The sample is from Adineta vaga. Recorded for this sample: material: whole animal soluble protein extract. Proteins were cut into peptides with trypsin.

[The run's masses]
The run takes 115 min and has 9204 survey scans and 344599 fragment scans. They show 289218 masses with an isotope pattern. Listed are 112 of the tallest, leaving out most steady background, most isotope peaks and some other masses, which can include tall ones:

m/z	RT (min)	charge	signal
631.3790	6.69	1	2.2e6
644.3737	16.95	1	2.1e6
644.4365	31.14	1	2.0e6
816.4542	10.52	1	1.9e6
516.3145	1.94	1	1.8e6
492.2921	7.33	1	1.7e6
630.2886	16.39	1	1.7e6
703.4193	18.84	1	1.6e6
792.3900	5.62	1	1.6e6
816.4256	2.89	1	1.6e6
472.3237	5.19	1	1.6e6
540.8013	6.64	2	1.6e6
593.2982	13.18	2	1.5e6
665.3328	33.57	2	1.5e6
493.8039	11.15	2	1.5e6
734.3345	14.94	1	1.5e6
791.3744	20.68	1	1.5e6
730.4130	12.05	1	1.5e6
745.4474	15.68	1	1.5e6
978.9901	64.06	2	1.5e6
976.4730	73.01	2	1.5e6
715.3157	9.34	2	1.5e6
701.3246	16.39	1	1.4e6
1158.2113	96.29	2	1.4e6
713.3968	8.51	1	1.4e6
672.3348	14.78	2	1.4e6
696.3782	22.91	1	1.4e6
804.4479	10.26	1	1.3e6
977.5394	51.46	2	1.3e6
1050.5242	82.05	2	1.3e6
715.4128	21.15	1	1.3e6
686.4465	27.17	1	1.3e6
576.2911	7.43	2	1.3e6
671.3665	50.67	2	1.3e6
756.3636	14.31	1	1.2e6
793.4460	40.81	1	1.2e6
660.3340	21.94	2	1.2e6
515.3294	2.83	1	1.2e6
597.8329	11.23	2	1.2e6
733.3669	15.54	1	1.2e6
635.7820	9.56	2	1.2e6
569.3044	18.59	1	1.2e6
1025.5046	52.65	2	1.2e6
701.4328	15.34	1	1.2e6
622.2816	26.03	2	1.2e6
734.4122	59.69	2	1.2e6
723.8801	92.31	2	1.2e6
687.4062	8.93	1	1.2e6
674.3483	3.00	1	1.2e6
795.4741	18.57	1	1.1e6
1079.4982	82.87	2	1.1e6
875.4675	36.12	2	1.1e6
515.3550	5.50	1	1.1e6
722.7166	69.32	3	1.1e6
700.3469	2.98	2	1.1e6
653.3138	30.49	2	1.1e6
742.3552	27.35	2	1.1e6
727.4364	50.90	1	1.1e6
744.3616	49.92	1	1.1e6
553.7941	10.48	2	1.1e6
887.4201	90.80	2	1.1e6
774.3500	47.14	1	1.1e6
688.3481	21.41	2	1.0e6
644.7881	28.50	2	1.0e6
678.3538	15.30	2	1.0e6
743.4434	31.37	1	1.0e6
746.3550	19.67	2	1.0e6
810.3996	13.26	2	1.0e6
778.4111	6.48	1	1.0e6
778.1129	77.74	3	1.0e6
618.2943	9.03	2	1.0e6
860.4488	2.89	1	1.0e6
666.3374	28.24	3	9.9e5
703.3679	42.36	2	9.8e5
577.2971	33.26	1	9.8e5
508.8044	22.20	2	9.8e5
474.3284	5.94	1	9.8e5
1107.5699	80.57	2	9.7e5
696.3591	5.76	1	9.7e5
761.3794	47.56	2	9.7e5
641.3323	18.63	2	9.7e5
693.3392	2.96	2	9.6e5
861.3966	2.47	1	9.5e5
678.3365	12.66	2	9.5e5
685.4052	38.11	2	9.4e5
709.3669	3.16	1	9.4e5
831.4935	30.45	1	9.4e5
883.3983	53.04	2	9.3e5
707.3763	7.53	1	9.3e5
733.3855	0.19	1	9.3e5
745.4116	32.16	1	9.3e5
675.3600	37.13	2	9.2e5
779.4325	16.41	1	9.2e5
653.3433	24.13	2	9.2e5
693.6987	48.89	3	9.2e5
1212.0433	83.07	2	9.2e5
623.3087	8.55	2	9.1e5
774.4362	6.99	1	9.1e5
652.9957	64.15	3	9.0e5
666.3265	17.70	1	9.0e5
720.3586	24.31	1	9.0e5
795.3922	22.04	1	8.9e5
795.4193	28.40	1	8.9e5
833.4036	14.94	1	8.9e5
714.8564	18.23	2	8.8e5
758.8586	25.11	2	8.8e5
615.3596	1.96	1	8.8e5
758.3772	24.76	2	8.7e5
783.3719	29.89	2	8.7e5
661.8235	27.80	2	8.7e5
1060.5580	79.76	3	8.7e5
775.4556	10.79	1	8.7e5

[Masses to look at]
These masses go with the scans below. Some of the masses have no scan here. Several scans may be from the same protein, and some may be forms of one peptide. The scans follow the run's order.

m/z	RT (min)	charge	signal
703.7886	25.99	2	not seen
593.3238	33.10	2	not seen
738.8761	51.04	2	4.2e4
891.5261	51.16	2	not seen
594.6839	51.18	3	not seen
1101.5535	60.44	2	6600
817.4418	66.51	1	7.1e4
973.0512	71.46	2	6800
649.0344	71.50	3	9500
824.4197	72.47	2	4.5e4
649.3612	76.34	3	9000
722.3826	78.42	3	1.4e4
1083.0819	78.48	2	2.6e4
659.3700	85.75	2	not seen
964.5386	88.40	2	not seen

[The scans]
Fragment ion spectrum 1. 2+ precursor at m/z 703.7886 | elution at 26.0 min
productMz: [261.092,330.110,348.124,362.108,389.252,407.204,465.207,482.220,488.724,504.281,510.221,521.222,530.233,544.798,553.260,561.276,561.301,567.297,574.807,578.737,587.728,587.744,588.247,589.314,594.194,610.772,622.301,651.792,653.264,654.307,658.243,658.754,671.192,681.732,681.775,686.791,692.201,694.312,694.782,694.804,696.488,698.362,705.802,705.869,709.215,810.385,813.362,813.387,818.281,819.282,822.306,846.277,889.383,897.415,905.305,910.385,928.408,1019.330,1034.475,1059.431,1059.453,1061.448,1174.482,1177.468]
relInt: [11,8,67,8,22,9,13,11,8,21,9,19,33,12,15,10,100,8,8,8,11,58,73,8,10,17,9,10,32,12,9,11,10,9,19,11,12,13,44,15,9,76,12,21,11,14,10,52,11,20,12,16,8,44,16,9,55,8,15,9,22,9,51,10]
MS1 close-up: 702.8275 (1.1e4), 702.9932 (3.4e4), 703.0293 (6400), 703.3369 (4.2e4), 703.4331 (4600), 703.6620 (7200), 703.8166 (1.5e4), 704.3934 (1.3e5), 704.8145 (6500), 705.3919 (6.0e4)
Ion assignments:
389.252 → y3 +LSR(me)
504.281 → y4 +D
561.301 → y5 +G
698.362 → y6 +H
813.387 → y7 +D
928.408 → y8 +D
1059.453 → y9 +M
530.233 → y9 2+
1174.482 → y10 +D
587.744 → y10 2+
653.264 → y11 2+ +M
348.124 → b3 +TMD
594.194 → b5 +MD
709.215 → b6 +D
846.277 → b7 +H
521.222 → y9-H2O 2+
578.737 → y10-H2O 2+
330.110 → b3-H2O
818.281 → a7
694.782 → p-H2O 2+
588.247 → y10 2+ 13C
Potential peptides: {"TMDMDDHGDLSR(me)": "toss-up", "TMDMDDHGD(me)LSR": "long shot"}
The site of the modification is ambiguous.
Source protein: Translation initiation factor eIF2B subunit gamma (EDS130_LOCUS30592, A0A815DQ37, Adineta ricciae)

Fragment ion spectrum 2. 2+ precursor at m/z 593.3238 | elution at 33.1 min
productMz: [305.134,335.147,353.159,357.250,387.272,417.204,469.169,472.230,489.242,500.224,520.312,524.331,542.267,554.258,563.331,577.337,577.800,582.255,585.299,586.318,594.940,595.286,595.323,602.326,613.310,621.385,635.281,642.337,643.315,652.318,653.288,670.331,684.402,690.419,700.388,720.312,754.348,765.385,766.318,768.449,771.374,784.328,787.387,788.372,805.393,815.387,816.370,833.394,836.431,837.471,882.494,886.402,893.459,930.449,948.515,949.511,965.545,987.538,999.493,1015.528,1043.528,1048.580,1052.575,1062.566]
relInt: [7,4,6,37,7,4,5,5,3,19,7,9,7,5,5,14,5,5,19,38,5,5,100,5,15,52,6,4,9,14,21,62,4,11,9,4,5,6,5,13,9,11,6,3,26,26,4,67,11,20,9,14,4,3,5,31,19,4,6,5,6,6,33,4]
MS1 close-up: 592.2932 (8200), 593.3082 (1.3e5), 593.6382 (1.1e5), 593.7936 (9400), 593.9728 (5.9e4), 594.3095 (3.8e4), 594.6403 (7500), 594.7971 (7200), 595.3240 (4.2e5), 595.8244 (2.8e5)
Ion assignments:
489.242 → y4
602.326 → y5 +L
765.385 → y6 +Y
836.431 → y7 +A
949.511 → y8 +I
1048.580 → y9 +V
585.299 → y5-NH3
Potential peptides: {"HVIAYLEANR": "very likely"}
Source protein: Translation initiation factor eIF2B subunit gamma (EDS130_LOCUS30592, A0A815DQ37, Adineta ricciae)

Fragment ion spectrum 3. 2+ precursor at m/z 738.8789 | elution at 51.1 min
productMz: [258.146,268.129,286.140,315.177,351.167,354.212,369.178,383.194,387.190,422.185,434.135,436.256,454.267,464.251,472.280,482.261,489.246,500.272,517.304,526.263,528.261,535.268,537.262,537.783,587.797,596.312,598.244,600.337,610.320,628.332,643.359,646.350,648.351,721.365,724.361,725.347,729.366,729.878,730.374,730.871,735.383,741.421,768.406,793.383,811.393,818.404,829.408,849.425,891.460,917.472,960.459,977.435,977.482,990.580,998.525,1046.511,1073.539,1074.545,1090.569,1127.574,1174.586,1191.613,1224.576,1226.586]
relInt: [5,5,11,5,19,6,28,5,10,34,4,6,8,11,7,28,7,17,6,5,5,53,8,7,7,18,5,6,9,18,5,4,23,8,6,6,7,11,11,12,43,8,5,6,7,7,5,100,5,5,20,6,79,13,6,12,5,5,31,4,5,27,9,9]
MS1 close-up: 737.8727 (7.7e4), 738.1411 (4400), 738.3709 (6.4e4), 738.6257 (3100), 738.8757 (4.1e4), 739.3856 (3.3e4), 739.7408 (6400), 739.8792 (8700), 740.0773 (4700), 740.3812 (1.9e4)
Ion assignments:
422.185 → y3 +C(cam)SR
535.268 → y4 +L
648.351 → y5 +I
735.383 → y6 +S
849.425 → y7 +N
977.482 → y8 +Q
489.246 → y8 2+
1090.569 → y9 +L
1191.613 → y10 +T
596.312 → y10 2+
286.140 → b3 +EGV
387.190 → b4 +T
500.272 → b5 +L
628.332 → b6 +Q
829.408 → b8 +NS
960.459 → y8-NH3
1073.539 → y9-NH3
1174.586 → y10-NH3
587.797 → y10-NH3 2+
268.129 → b3-H2O
369.178 → b4-H2O
482.261 → b5-H2O
610.320 → b6-H2O
724.361 → b7-H2O
725.347 → b7-NH3
811.393 → b8-H2O
258.146 → a3
472.280 → a5
600.337 → a6
729.878 → p-H2O 2+
730.374 → p-H2O 2+ 13C
730.871 → p-H2O 2+ 13C2
1074.545 → y9-NH3 13C
Potential peptides: {"EGVTLQNSILC(cam)SR": "near certain"}
Source protein: Translation initiation factor eIF2B subunit gamma (EDS130_LOCUS30592, A0A815DQ37, Adineta ricciae)

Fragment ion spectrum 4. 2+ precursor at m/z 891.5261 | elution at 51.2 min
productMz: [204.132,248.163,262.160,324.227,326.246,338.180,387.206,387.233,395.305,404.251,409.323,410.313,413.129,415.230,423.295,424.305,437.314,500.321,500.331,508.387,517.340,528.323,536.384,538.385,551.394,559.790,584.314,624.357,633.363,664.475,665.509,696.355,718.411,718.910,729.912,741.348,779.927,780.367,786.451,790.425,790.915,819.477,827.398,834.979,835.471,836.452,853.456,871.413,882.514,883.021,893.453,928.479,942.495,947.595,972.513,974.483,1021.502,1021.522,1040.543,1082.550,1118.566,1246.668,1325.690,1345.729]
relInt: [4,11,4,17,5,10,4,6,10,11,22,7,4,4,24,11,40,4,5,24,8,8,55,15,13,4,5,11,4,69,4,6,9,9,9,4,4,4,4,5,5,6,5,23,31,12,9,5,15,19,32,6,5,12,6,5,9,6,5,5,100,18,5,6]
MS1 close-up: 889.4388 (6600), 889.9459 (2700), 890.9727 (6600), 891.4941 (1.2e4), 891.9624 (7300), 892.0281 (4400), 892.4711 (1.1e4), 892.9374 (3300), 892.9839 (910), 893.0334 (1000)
Ion assignments:
248.163 → y2 +TK
404.251 → y4 +GV
517.340 → y5 +L
1021.522 → y11
1118.566 → y12 +P
559.790 → y12 2+
1246.668 → y13 +K
1345.729 → y14 +V
729.912 → y15 2+ +I
786.451 → y16 2+ +L
834.979 → y17 2+ +P
324.227 → b3 +LPL
437.314 → b4 +I
536.384 → b5 +V
664.475 → b6 +K
947.595 → b9 +PAD
633.363 → b13 2+
718.411 → b15 2+ +LG
624.357 → b13-H2O 2+
508.387 → a5
882.514 → p-H2O 2+
883.021 → p-NH3 2+
326.246 → internal LIV
423.295 → internal PLIV
551.394 → internal PLIVK
718.910 → b15 2+ 13C
Potential peptides: {"LPLIVKPADSGSSLGVTK": "near certain"}
Source protein: D-alanyl-D-alanine ligase-like protein (B3G457, Adineta vaga)

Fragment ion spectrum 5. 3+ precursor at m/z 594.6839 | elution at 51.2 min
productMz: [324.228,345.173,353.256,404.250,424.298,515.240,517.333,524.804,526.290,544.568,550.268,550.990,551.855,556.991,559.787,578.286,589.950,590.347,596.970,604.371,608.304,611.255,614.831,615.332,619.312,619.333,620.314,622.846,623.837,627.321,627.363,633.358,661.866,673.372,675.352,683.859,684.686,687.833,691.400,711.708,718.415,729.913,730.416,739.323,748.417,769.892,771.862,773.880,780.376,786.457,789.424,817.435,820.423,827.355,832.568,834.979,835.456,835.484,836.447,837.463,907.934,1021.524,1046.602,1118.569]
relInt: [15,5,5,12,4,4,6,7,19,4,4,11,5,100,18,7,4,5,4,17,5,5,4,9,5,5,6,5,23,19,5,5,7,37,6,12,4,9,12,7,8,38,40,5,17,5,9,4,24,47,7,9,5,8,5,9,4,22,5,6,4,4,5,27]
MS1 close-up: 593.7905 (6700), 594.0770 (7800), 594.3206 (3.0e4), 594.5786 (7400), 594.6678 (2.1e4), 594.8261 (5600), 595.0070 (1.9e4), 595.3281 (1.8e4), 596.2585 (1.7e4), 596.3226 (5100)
Same neutral mass as scan 4, at another charge and at about the same time. The peaks in common include that scan's y4, y5, y11, y12, y12 2+, y15 2+, y16 2+ and y17 2+.
Ion assignments:
404.250 → y4
517.333 → y5 +L
604.371 → y6 +S
691.400 → y7 +S
748.417 → y8 +G
835.456 → y9 +S
1021.524 → y11 +AD
1118.569 → y12 +P
559.787 → y12 2+
623.837 → y13 2+ +K
673.372 → y14 2+ +V
729.913 → y15 2+ +I
786.457 → y16 2+ +L
834.979 → y17 2+ +P
556.991 → y17 3+
324.228 → b3 +LPL
832.568 → b8
633.358 → b13 2+
718.415 → b15 2+ +LG
730.416 → y8-H2O
817.435 → y9-H2O
614.831 → y13-H2O 2+
615.332 → y13-NH3 2+
Potential peptides: {"LPLIVKPADSGSSLGVTK": "near certain"}
Source protein: D-alanyl-D-alanine ligase-like protein (B3G457, Adineta vaga)

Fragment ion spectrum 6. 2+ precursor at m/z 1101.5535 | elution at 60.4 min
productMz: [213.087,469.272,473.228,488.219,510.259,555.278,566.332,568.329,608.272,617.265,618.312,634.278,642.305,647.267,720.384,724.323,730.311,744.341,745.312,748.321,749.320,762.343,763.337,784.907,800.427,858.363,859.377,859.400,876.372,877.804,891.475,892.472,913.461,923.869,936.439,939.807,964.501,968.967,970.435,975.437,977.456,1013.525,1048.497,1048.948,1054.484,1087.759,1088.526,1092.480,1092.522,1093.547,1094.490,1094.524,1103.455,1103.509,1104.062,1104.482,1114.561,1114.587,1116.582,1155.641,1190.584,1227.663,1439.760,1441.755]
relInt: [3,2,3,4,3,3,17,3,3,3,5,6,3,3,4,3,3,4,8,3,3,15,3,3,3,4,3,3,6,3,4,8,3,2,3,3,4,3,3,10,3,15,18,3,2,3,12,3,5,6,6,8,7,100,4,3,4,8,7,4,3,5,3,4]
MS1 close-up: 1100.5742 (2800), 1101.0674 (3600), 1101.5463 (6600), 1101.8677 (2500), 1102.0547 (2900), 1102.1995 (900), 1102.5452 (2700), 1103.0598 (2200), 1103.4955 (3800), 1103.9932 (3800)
Ion assignments:
618.312 → y5
1013.525 → y9
1114.561 → y10 +T
1227.663 → y11 +I
891.475 → y16 2+
647.267 → b6
748.321 → b7 +T
876.372 → b8 +Q
975.437 → b9 +V
1088.526 → b10 +I
730.311 → b7-H2O
858.363 → b8-H2O
Potential peptides: {"FEGSPETQVITPANLNEEVK": "very likely"}
Source protein: D-alanyl-D-alanine ligase-like protein (B3G457, Adineta vaga)

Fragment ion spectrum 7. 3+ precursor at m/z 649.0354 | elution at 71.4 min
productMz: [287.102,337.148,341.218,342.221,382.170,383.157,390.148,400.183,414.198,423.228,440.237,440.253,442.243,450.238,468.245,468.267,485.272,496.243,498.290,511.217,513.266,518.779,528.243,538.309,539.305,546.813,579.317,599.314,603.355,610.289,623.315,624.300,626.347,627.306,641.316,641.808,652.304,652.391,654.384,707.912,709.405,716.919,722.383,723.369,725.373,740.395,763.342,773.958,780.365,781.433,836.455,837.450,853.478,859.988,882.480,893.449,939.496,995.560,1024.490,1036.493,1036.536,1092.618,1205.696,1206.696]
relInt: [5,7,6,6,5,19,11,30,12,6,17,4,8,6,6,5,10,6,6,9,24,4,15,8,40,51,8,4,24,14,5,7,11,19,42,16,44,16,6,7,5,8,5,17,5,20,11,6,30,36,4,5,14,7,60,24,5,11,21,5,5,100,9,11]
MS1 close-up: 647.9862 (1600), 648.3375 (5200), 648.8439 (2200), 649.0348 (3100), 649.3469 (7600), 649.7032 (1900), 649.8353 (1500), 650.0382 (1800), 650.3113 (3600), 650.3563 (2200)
Ion assignments:
440.237 → y3 +HQR
539.305 → y4 +V
652.391 → y5 +I
781.433 → y6 +E
882.480 → y7 +T
995.560 → y8 +I
498.290 → y8 2+
1092.618 → y9 +P
546.813 → y9 2+
1205.696 → y10 +L
603.355 → y10 2+
716.919 → y12 2+ +QV
400.183 → b4
513.266 → b5 +I
740.395 → b7 +QV
853.478 → b8 +L
707.912 → y12-H2O 2+
382.170 → b4-H2O
383.157 → b4-NH3
496.243 → b5-NH3
623.315 → b6-H2O
624.300 → b6-NH3
722.383 → b7-H2O
723.369 → b7-NH3
836.455 → b8-NH3
485.272 → a5
341.218 → internal IQV
414.198 → internal GDIQ
1206.696 → y10 13C
Potential peptides: {"INGDIQVLPITEIVHQR": "near certain"}
Source protein: D-alanyl-D-alanine ligase-like protein (B3G457, Adineta vaga)

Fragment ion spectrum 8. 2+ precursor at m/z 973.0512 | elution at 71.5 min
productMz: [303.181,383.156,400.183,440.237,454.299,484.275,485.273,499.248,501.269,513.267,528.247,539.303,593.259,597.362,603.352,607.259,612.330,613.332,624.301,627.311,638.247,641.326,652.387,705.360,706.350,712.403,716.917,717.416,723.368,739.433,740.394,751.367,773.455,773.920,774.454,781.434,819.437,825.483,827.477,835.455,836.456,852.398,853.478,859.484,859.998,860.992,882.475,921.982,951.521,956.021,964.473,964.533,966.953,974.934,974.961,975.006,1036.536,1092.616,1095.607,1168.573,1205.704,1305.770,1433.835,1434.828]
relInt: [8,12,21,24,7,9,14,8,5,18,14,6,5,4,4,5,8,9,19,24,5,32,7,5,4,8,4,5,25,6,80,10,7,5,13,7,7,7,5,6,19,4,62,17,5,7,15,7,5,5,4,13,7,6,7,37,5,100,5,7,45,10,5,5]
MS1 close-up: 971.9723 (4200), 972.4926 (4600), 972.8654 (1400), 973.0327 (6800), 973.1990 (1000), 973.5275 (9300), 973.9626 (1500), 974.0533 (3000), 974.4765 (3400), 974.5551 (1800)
Same neutral mass as scan 7, at another charge and at about the same time. Shared peaks include scan 7's y4, y5, y6, y7, y9, y10, y10 2+ and y12 2+.
Ion assignments:
303.181 → y2 +QR
440.237 → y3 +H
539.303 → y4 +V
652.387 → y5 +I
781.434 → y6 +E
882.475 → y7 +T
1092.616 → y9 +PI
1205.704 → y10 +L
603.352 → y10 2+
716.917 → y12 2+ +QV
773.455 → y13 2+ +I
859.484 → y15 2+ +GD
400.183 → b4
513.267 → b5 +I
641.326 → b6 +Q
740.394 → b7 +V
853.478 → b8 +L
383.156 → b4-NH3
624.301 → b6-NH3
723.368 → b7-NH3
836.456 → b8-NH3
485.273 → a5
613.332 → a6
712.403 → a7
825.483 → a8
964.533 → p-NH3 2+
717.416 → y12 2+ 13C
Potential peptides: {"INGDIQVLPITEIVHQR": "near certain"}
Source protein: D-alanyl-D-alanine ligase-like protein (B3G457, Adineta vaga)

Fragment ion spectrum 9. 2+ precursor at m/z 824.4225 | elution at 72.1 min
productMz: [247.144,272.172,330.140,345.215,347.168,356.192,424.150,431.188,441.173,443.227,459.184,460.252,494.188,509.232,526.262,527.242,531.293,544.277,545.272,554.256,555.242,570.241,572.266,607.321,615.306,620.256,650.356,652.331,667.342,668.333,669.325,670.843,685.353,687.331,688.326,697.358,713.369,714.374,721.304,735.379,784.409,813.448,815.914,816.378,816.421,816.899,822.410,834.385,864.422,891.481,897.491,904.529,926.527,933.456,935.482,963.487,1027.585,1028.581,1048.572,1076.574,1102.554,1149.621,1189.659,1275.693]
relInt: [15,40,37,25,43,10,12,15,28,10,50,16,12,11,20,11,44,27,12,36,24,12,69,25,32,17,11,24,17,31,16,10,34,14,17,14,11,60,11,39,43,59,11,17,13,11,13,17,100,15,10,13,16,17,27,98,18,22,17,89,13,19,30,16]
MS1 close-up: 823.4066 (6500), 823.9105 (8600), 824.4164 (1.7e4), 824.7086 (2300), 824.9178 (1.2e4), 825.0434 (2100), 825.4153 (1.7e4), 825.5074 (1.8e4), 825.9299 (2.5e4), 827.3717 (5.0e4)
Ion assignments:
347.168 → y3 +DGR
460.252 → y4 +I
607.321 → y5 +F
735.379 → y6 +Q
864.422 → y7 +E
963.487 → y8 +V
1076.574 → y9 +L
1189.659 → y10 +I
459.184 → b4
572.266 → b5 +I
685.353 → b6 +L
330.140 → y3-NH3
443.227 → y4-NH3
650.356 → y11-H2O 2+
441.173 → b4-H2O
554.256 → b5-H2O
555.242 → b5-NH3
667.342 → b6-H2O
431.188 → a4
544.277 → a5
815.914 → p-NH3 2+
356.192 → internal NQI
816.421 → p-NH3 2+ 13C
Potential peptides: {"ESNQILVEQFIDGR": "near certain"}
Source protein: D-alanyl-D-alanine ligase-like protein (B3G457, Adineta vaga)

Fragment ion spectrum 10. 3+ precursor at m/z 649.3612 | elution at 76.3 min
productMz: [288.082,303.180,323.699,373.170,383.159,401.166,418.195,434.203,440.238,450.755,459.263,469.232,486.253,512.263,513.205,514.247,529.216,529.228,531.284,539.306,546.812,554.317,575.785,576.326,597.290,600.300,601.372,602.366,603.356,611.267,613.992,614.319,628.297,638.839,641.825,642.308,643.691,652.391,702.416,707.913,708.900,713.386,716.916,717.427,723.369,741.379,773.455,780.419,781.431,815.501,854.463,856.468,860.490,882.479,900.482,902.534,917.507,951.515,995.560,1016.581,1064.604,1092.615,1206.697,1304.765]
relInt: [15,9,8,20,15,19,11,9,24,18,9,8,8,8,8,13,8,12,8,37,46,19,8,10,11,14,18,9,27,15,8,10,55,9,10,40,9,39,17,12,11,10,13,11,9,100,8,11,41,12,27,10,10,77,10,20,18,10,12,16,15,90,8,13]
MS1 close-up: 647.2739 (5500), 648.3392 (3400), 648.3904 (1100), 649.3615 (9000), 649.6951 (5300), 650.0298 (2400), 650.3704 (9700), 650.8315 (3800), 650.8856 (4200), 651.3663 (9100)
Against scan 8, the neutral mass is about 0.97 Da heavier. The peaks in common include that scan's y4, y5, y6, y7, y9, y10 2+, y12 2+ and y13 2+. Shifted by that mass: that scan's b4 to 401.166, b5 to 514.247, b6 to 642.308, b7 to 741.379, b8 to 854.463.
Ion assignments:
303.180 → y2 +QR
440.238 → y3 +H
539.306 → y4 +V
652.391 → y5 +I
781.431 → y6 +E
882.479 → y7 +T
995.560 → y8 +I
1092.615 → y9 +P
546.812 → y9 2+
603.356 → y10 2+ +L
1304.765 → y11 +V
716.916 → y12 2+ +Q
773.455 → y13 2+ +I
554.317 → y14 3+ +D
401.166 → b4
514.247 → b5 +I
642.308 → b6 +Q
741.379 → b7 +V
854.463 → b8 +L
951.515 → b9 +P
1064.604 → b10 +I
707.913 → y12-H2O 2+
383.159 → b4-H2O
723.369 → b7-H2O
373.170 → a4
486.253 → a5
614.319 → a6
713.386 → a7
643.691 → p-NH3 3+
288.082 → internal N(deam)GD
Potential peptides: {"IN(deam)GDIQVLPITEIVHQR": "very likely"}
Source protein: D-alanyl-D-alanine ligase-like protein (B3G457, Adineta vaga)

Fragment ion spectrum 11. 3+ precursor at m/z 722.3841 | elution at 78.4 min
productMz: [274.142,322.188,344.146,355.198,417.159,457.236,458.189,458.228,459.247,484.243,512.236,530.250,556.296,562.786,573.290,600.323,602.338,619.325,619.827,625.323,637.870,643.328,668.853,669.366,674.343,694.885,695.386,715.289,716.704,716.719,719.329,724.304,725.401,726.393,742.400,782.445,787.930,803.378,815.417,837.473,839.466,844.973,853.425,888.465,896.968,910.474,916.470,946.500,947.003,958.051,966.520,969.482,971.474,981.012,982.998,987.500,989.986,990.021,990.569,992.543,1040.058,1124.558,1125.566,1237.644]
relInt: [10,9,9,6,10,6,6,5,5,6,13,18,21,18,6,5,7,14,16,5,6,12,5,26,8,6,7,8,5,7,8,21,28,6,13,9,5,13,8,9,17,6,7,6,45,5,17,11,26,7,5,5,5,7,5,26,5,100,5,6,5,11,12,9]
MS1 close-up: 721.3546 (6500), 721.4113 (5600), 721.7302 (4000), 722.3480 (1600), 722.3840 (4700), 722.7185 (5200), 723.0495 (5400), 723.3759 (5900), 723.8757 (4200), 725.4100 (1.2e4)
Ion assignments:
322.188 → y2 +FR
459.247 → y3 +H
573.290 → y4 +N
674.343 → y5 +T
803.378 → y6 +E
916.470 → y7 +L
987.500 → y8 +A
1124.558 → y9 +H
562.786 → y9 2+
1237.644 → y10 +L
619.325 → y10 2+
668.853 → y11 2+ +V
725.401 → y12 2+ +L
839.466 → y14 2+ +DL
896.968 → y15 2+ +D
946.500 → y16 2+ +V
990.021 → y17 2+ +S
274.142 → b3 +SVS
969.482 → y8-H2O
888.465 → y15-NH3 2+
981.012 → y17-H2O 2+
355.198 → b4-H2O
910.474 → b9-H2O
787.930 → b15-H2O 2+
716.704 → p-NH3 3+
344.146 → internal DDL
417.159 → internal SVDD
458.228 → internal LETN
619.827 → y10 2+ 13C
1125.566 → y9 13C
Potential peptides: {"SVSVDDLLVLHALETNHFR": "near certain"}
Source protein: D-alanyl-D-alanine ligase-like protein (B3G457, Adineta vaga)

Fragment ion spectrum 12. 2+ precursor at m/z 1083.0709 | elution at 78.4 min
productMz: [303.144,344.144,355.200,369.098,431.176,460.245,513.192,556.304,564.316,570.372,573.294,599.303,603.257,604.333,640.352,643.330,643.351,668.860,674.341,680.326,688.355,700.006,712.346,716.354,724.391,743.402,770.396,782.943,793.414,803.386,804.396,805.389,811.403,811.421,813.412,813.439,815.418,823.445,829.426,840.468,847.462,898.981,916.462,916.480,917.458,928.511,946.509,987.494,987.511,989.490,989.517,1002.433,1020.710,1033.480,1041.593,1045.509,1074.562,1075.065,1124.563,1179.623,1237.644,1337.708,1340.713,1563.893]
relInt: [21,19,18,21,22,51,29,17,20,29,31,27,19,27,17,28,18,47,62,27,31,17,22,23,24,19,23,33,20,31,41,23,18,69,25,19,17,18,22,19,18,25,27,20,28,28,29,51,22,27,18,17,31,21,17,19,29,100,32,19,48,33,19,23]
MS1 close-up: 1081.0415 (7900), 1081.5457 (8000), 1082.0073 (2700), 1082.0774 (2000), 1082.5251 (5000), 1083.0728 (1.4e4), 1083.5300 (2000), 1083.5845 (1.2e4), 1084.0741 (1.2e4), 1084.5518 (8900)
Same neutral mass as scan 11, in a different charge state and at about the same time. Recurring here: scan 11's y5, y6, y7, y8, y9, y10, y11 2+ and y16 2+.
Ion assignments:
573.294 → y4
674.341 → y5 +T
803.386 → y6 +E
916.462 → y7 +L
987.494 → y8 +A
1124.563 → y9 +H
1237.644 → y10 +L
668.860 → y11 2+ +V
946.509 → y16 2+
603.257 → b6
716.354 → b7 +L
829.426 → b8 +L
928.511 → b9 +V
1041.593 → b10 +L
355.200 → b4-H2O
811.421 → b8-H2O
688.355 → a7
1074.562 → p-NH3 2+
344.144 → internal DDL
917.458 → y7 13C
Potential peptides: {"SVSVDDLLVLHALETNHFR": "near certain"}
Source protein: D-alanyl-D-alanine ligase-like protein (B3G457, Adineta vaga)

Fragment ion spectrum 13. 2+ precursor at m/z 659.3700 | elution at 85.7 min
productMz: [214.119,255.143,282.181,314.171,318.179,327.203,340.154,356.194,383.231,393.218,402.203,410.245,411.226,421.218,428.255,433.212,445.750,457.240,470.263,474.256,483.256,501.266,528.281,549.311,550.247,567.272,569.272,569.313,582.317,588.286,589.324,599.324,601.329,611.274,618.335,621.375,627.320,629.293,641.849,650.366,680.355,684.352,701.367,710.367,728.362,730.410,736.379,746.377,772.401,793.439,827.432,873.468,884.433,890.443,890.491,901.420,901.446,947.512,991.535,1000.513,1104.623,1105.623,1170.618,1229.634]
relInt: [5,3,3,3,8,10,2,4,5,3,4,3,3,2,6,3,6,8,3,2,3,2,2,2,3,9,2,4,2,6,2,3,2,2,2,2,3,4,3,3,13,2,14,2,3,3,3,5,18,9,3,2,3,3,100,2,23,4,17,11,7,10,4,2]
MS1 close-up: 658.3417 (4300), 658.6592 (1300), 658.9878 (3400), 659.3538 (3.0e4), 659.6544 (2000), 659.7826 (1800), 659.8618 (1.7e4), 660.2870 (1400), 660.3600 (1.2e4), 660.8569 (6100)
Ion assignments:
567.272 → y4
680.355 → y5 +I
793.439 → y6 +L
890.491 → y7 +P
445.750 → y7 2+
991.535 → y8 +T
1104.623 → y9 +L
214.119 → b2 +VN
327.203 → b3 +L
428.255 → b4 +T
550.247 → y4-NH3
873.468 → y7-NH3
601.329 → y10-NH3 2+
411.226 → b4-NH3
650.366 → p-H2O 2+
569.313 → internal PLINM
Potential peptides: {"VNLTPLINMFR": "near certain"}
Source protein: a variant or close relative of Translation initiation factor eIF2B subunit gamma (EDS130_LOCUS30592, A0A815DQ37, Adineta ricciae)

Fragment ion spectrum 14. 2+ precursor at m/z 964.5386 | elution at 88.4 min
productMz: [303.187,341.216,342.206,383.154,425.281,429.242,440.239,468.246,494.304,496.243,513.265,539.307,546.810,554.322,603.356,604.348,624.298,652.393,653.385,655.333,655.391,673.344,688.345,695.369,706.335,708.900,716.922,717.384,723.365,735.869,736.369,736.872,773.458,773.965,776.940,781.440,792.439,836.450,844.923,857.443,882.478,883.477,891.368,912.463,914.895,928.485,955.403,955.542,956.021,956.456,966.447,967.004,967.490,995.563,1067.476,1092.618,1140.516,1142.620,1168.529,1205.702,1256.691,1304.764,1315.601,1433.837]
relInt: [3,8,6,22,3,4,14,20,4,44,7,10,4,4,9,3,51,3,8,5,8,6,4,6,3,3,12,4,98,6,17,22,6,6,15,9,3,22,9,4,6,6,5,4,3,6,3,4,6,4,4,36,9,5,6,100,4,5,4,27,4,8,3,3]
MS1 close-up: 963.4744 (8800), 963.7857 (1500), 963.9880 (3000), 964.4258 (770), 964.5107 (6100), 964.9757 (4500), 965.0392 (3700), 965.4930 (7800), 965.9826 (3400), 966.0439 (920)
Relative to scan 7, the neutral mass is about 17.02 Da lighter. Recurring here: scan 7's y6, y7, y8, y9, y9 2+, y10, y10 2+ and y12 2+. Moved by the same mass: that scan's b4 to 383.154, b5 to 496.243, b7 to 723.365, b8 to 836.450.
Ion assignments:
440.239 → y3 +HQR
539.307 → y4 +V
652.393 → y5 +I
781.440 → y6 +E
882.478 → y7 +T
995.563 → y8 +I
1092.618 → y9 +P
546.810 → y9 2+
1205.702 → y10 +L
603.356 → y10 2+
1304.764 → y11 +V
716.922 → y12 2+ +Q
773.458 → y13 2+ +I
383.154 → b4
496.243 → b5 +I
624.298 → b6 +Q
723.365 → b7 +V
836.450 → b8 +L
706.335 → b7-NH3
468.246 → a5
695.369 → a7
955.542 → p-H2O 2+
956.021 → p-NH3 2+
341.216 → internal IQV
554.322 → internal PITEI
653.385 → internal PITEIV
773.965 → y13 2+ 13C
883.477 → y7 13C
Potential peptides: {"IN(-nh3)GDIQVLPITEIVHQR": "likely"}
Source protein: D-alanyl-D-alanine ligase-like protein (B3G457, Adineta vaga), if the peptide is right

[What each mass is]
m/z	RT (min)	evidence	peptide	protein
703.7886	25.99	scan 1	TMDMDDHGDLSR(me) (site uncertain)	Translation initiation factor eIF2B subunit gamma (A0A815DQ37)
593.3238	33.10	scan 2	HVIAYLEANR	Translation initiation factor eIF2B subunit gamma (A0A815DQ37)
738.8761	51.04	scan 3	EGVTLQNSILC(cam)SR	Translation initiation factor eIF2B subunit gamma (A0A815DQ37)
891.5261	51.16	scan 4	LPLIVKPADSGSSLGVTK	D-alanyl-D-alanine ligase-like protein (B3G457)
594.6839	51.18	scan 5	LPLIVKPADSGSSLGVTK	D-alanyl-D-alanine ligase-like protein (B3G457)
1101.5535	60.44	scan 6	FEGSPETQVITPANLNEEVK	D-alanyl-D-alanine ligase-like protein (B3G457)
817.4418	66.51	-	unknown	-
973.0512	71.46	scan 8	INGDIQVLPITEIVHQR	D-alanyl-D-alanine ligase-like protein (B3G457)
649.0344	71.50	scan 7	INGDIQVLPITEIVHQR	D-alanyl-D-alanine ligase-like protein (B3G457)
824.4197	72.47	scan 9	ESNQILVEQFIDGR	D-alanyl-D-alanine ligase-like protein (B3G457)
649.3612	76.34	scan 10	IN(deam)GDIQVLPITEIVHQR	D-alanyl-D-alanine ligase-like protein (B3G457)
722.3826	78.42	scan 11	SVSVDDLLVLHALETNHFR	D-alanyl-D-alanine ligase-like protein (B3G457)
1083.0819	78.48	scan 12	SVSVDDLLVLHALETNHFR	D-alanyl-D-alanine ligase-like protein (B3G457)
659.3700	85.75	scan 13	VNLTPLINMFR	a variant or close relative of Translation initiation factor eIF2B subunit gamma (A0A815DQ37)
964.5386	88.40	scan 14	IN(-nh3)GDIQVLPITEIVHQR (uncertain)	D-alanyl-D-alanine ligase-like protein (B3G457), if the peptide is right

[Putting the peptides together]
- Scans 1, 2, 3 and 13: 4 peptides of Translation initiation factor eIF2B subunit gamma (EDS130_LOCUS30592, A0A815DQ37, Adineta ricciae) or of its close relatives.
- Scans 4, 5, 6, 7, 8, 9, 10, 11 and 12: 5 peptides of D-alanyl-D-alanine ligase-like protein (B3G457, Adineta vaga). These scans cover residues 152-188, 205-218, 227-243 and 254-273 of its 349 residues. Scan 14 may belong here too.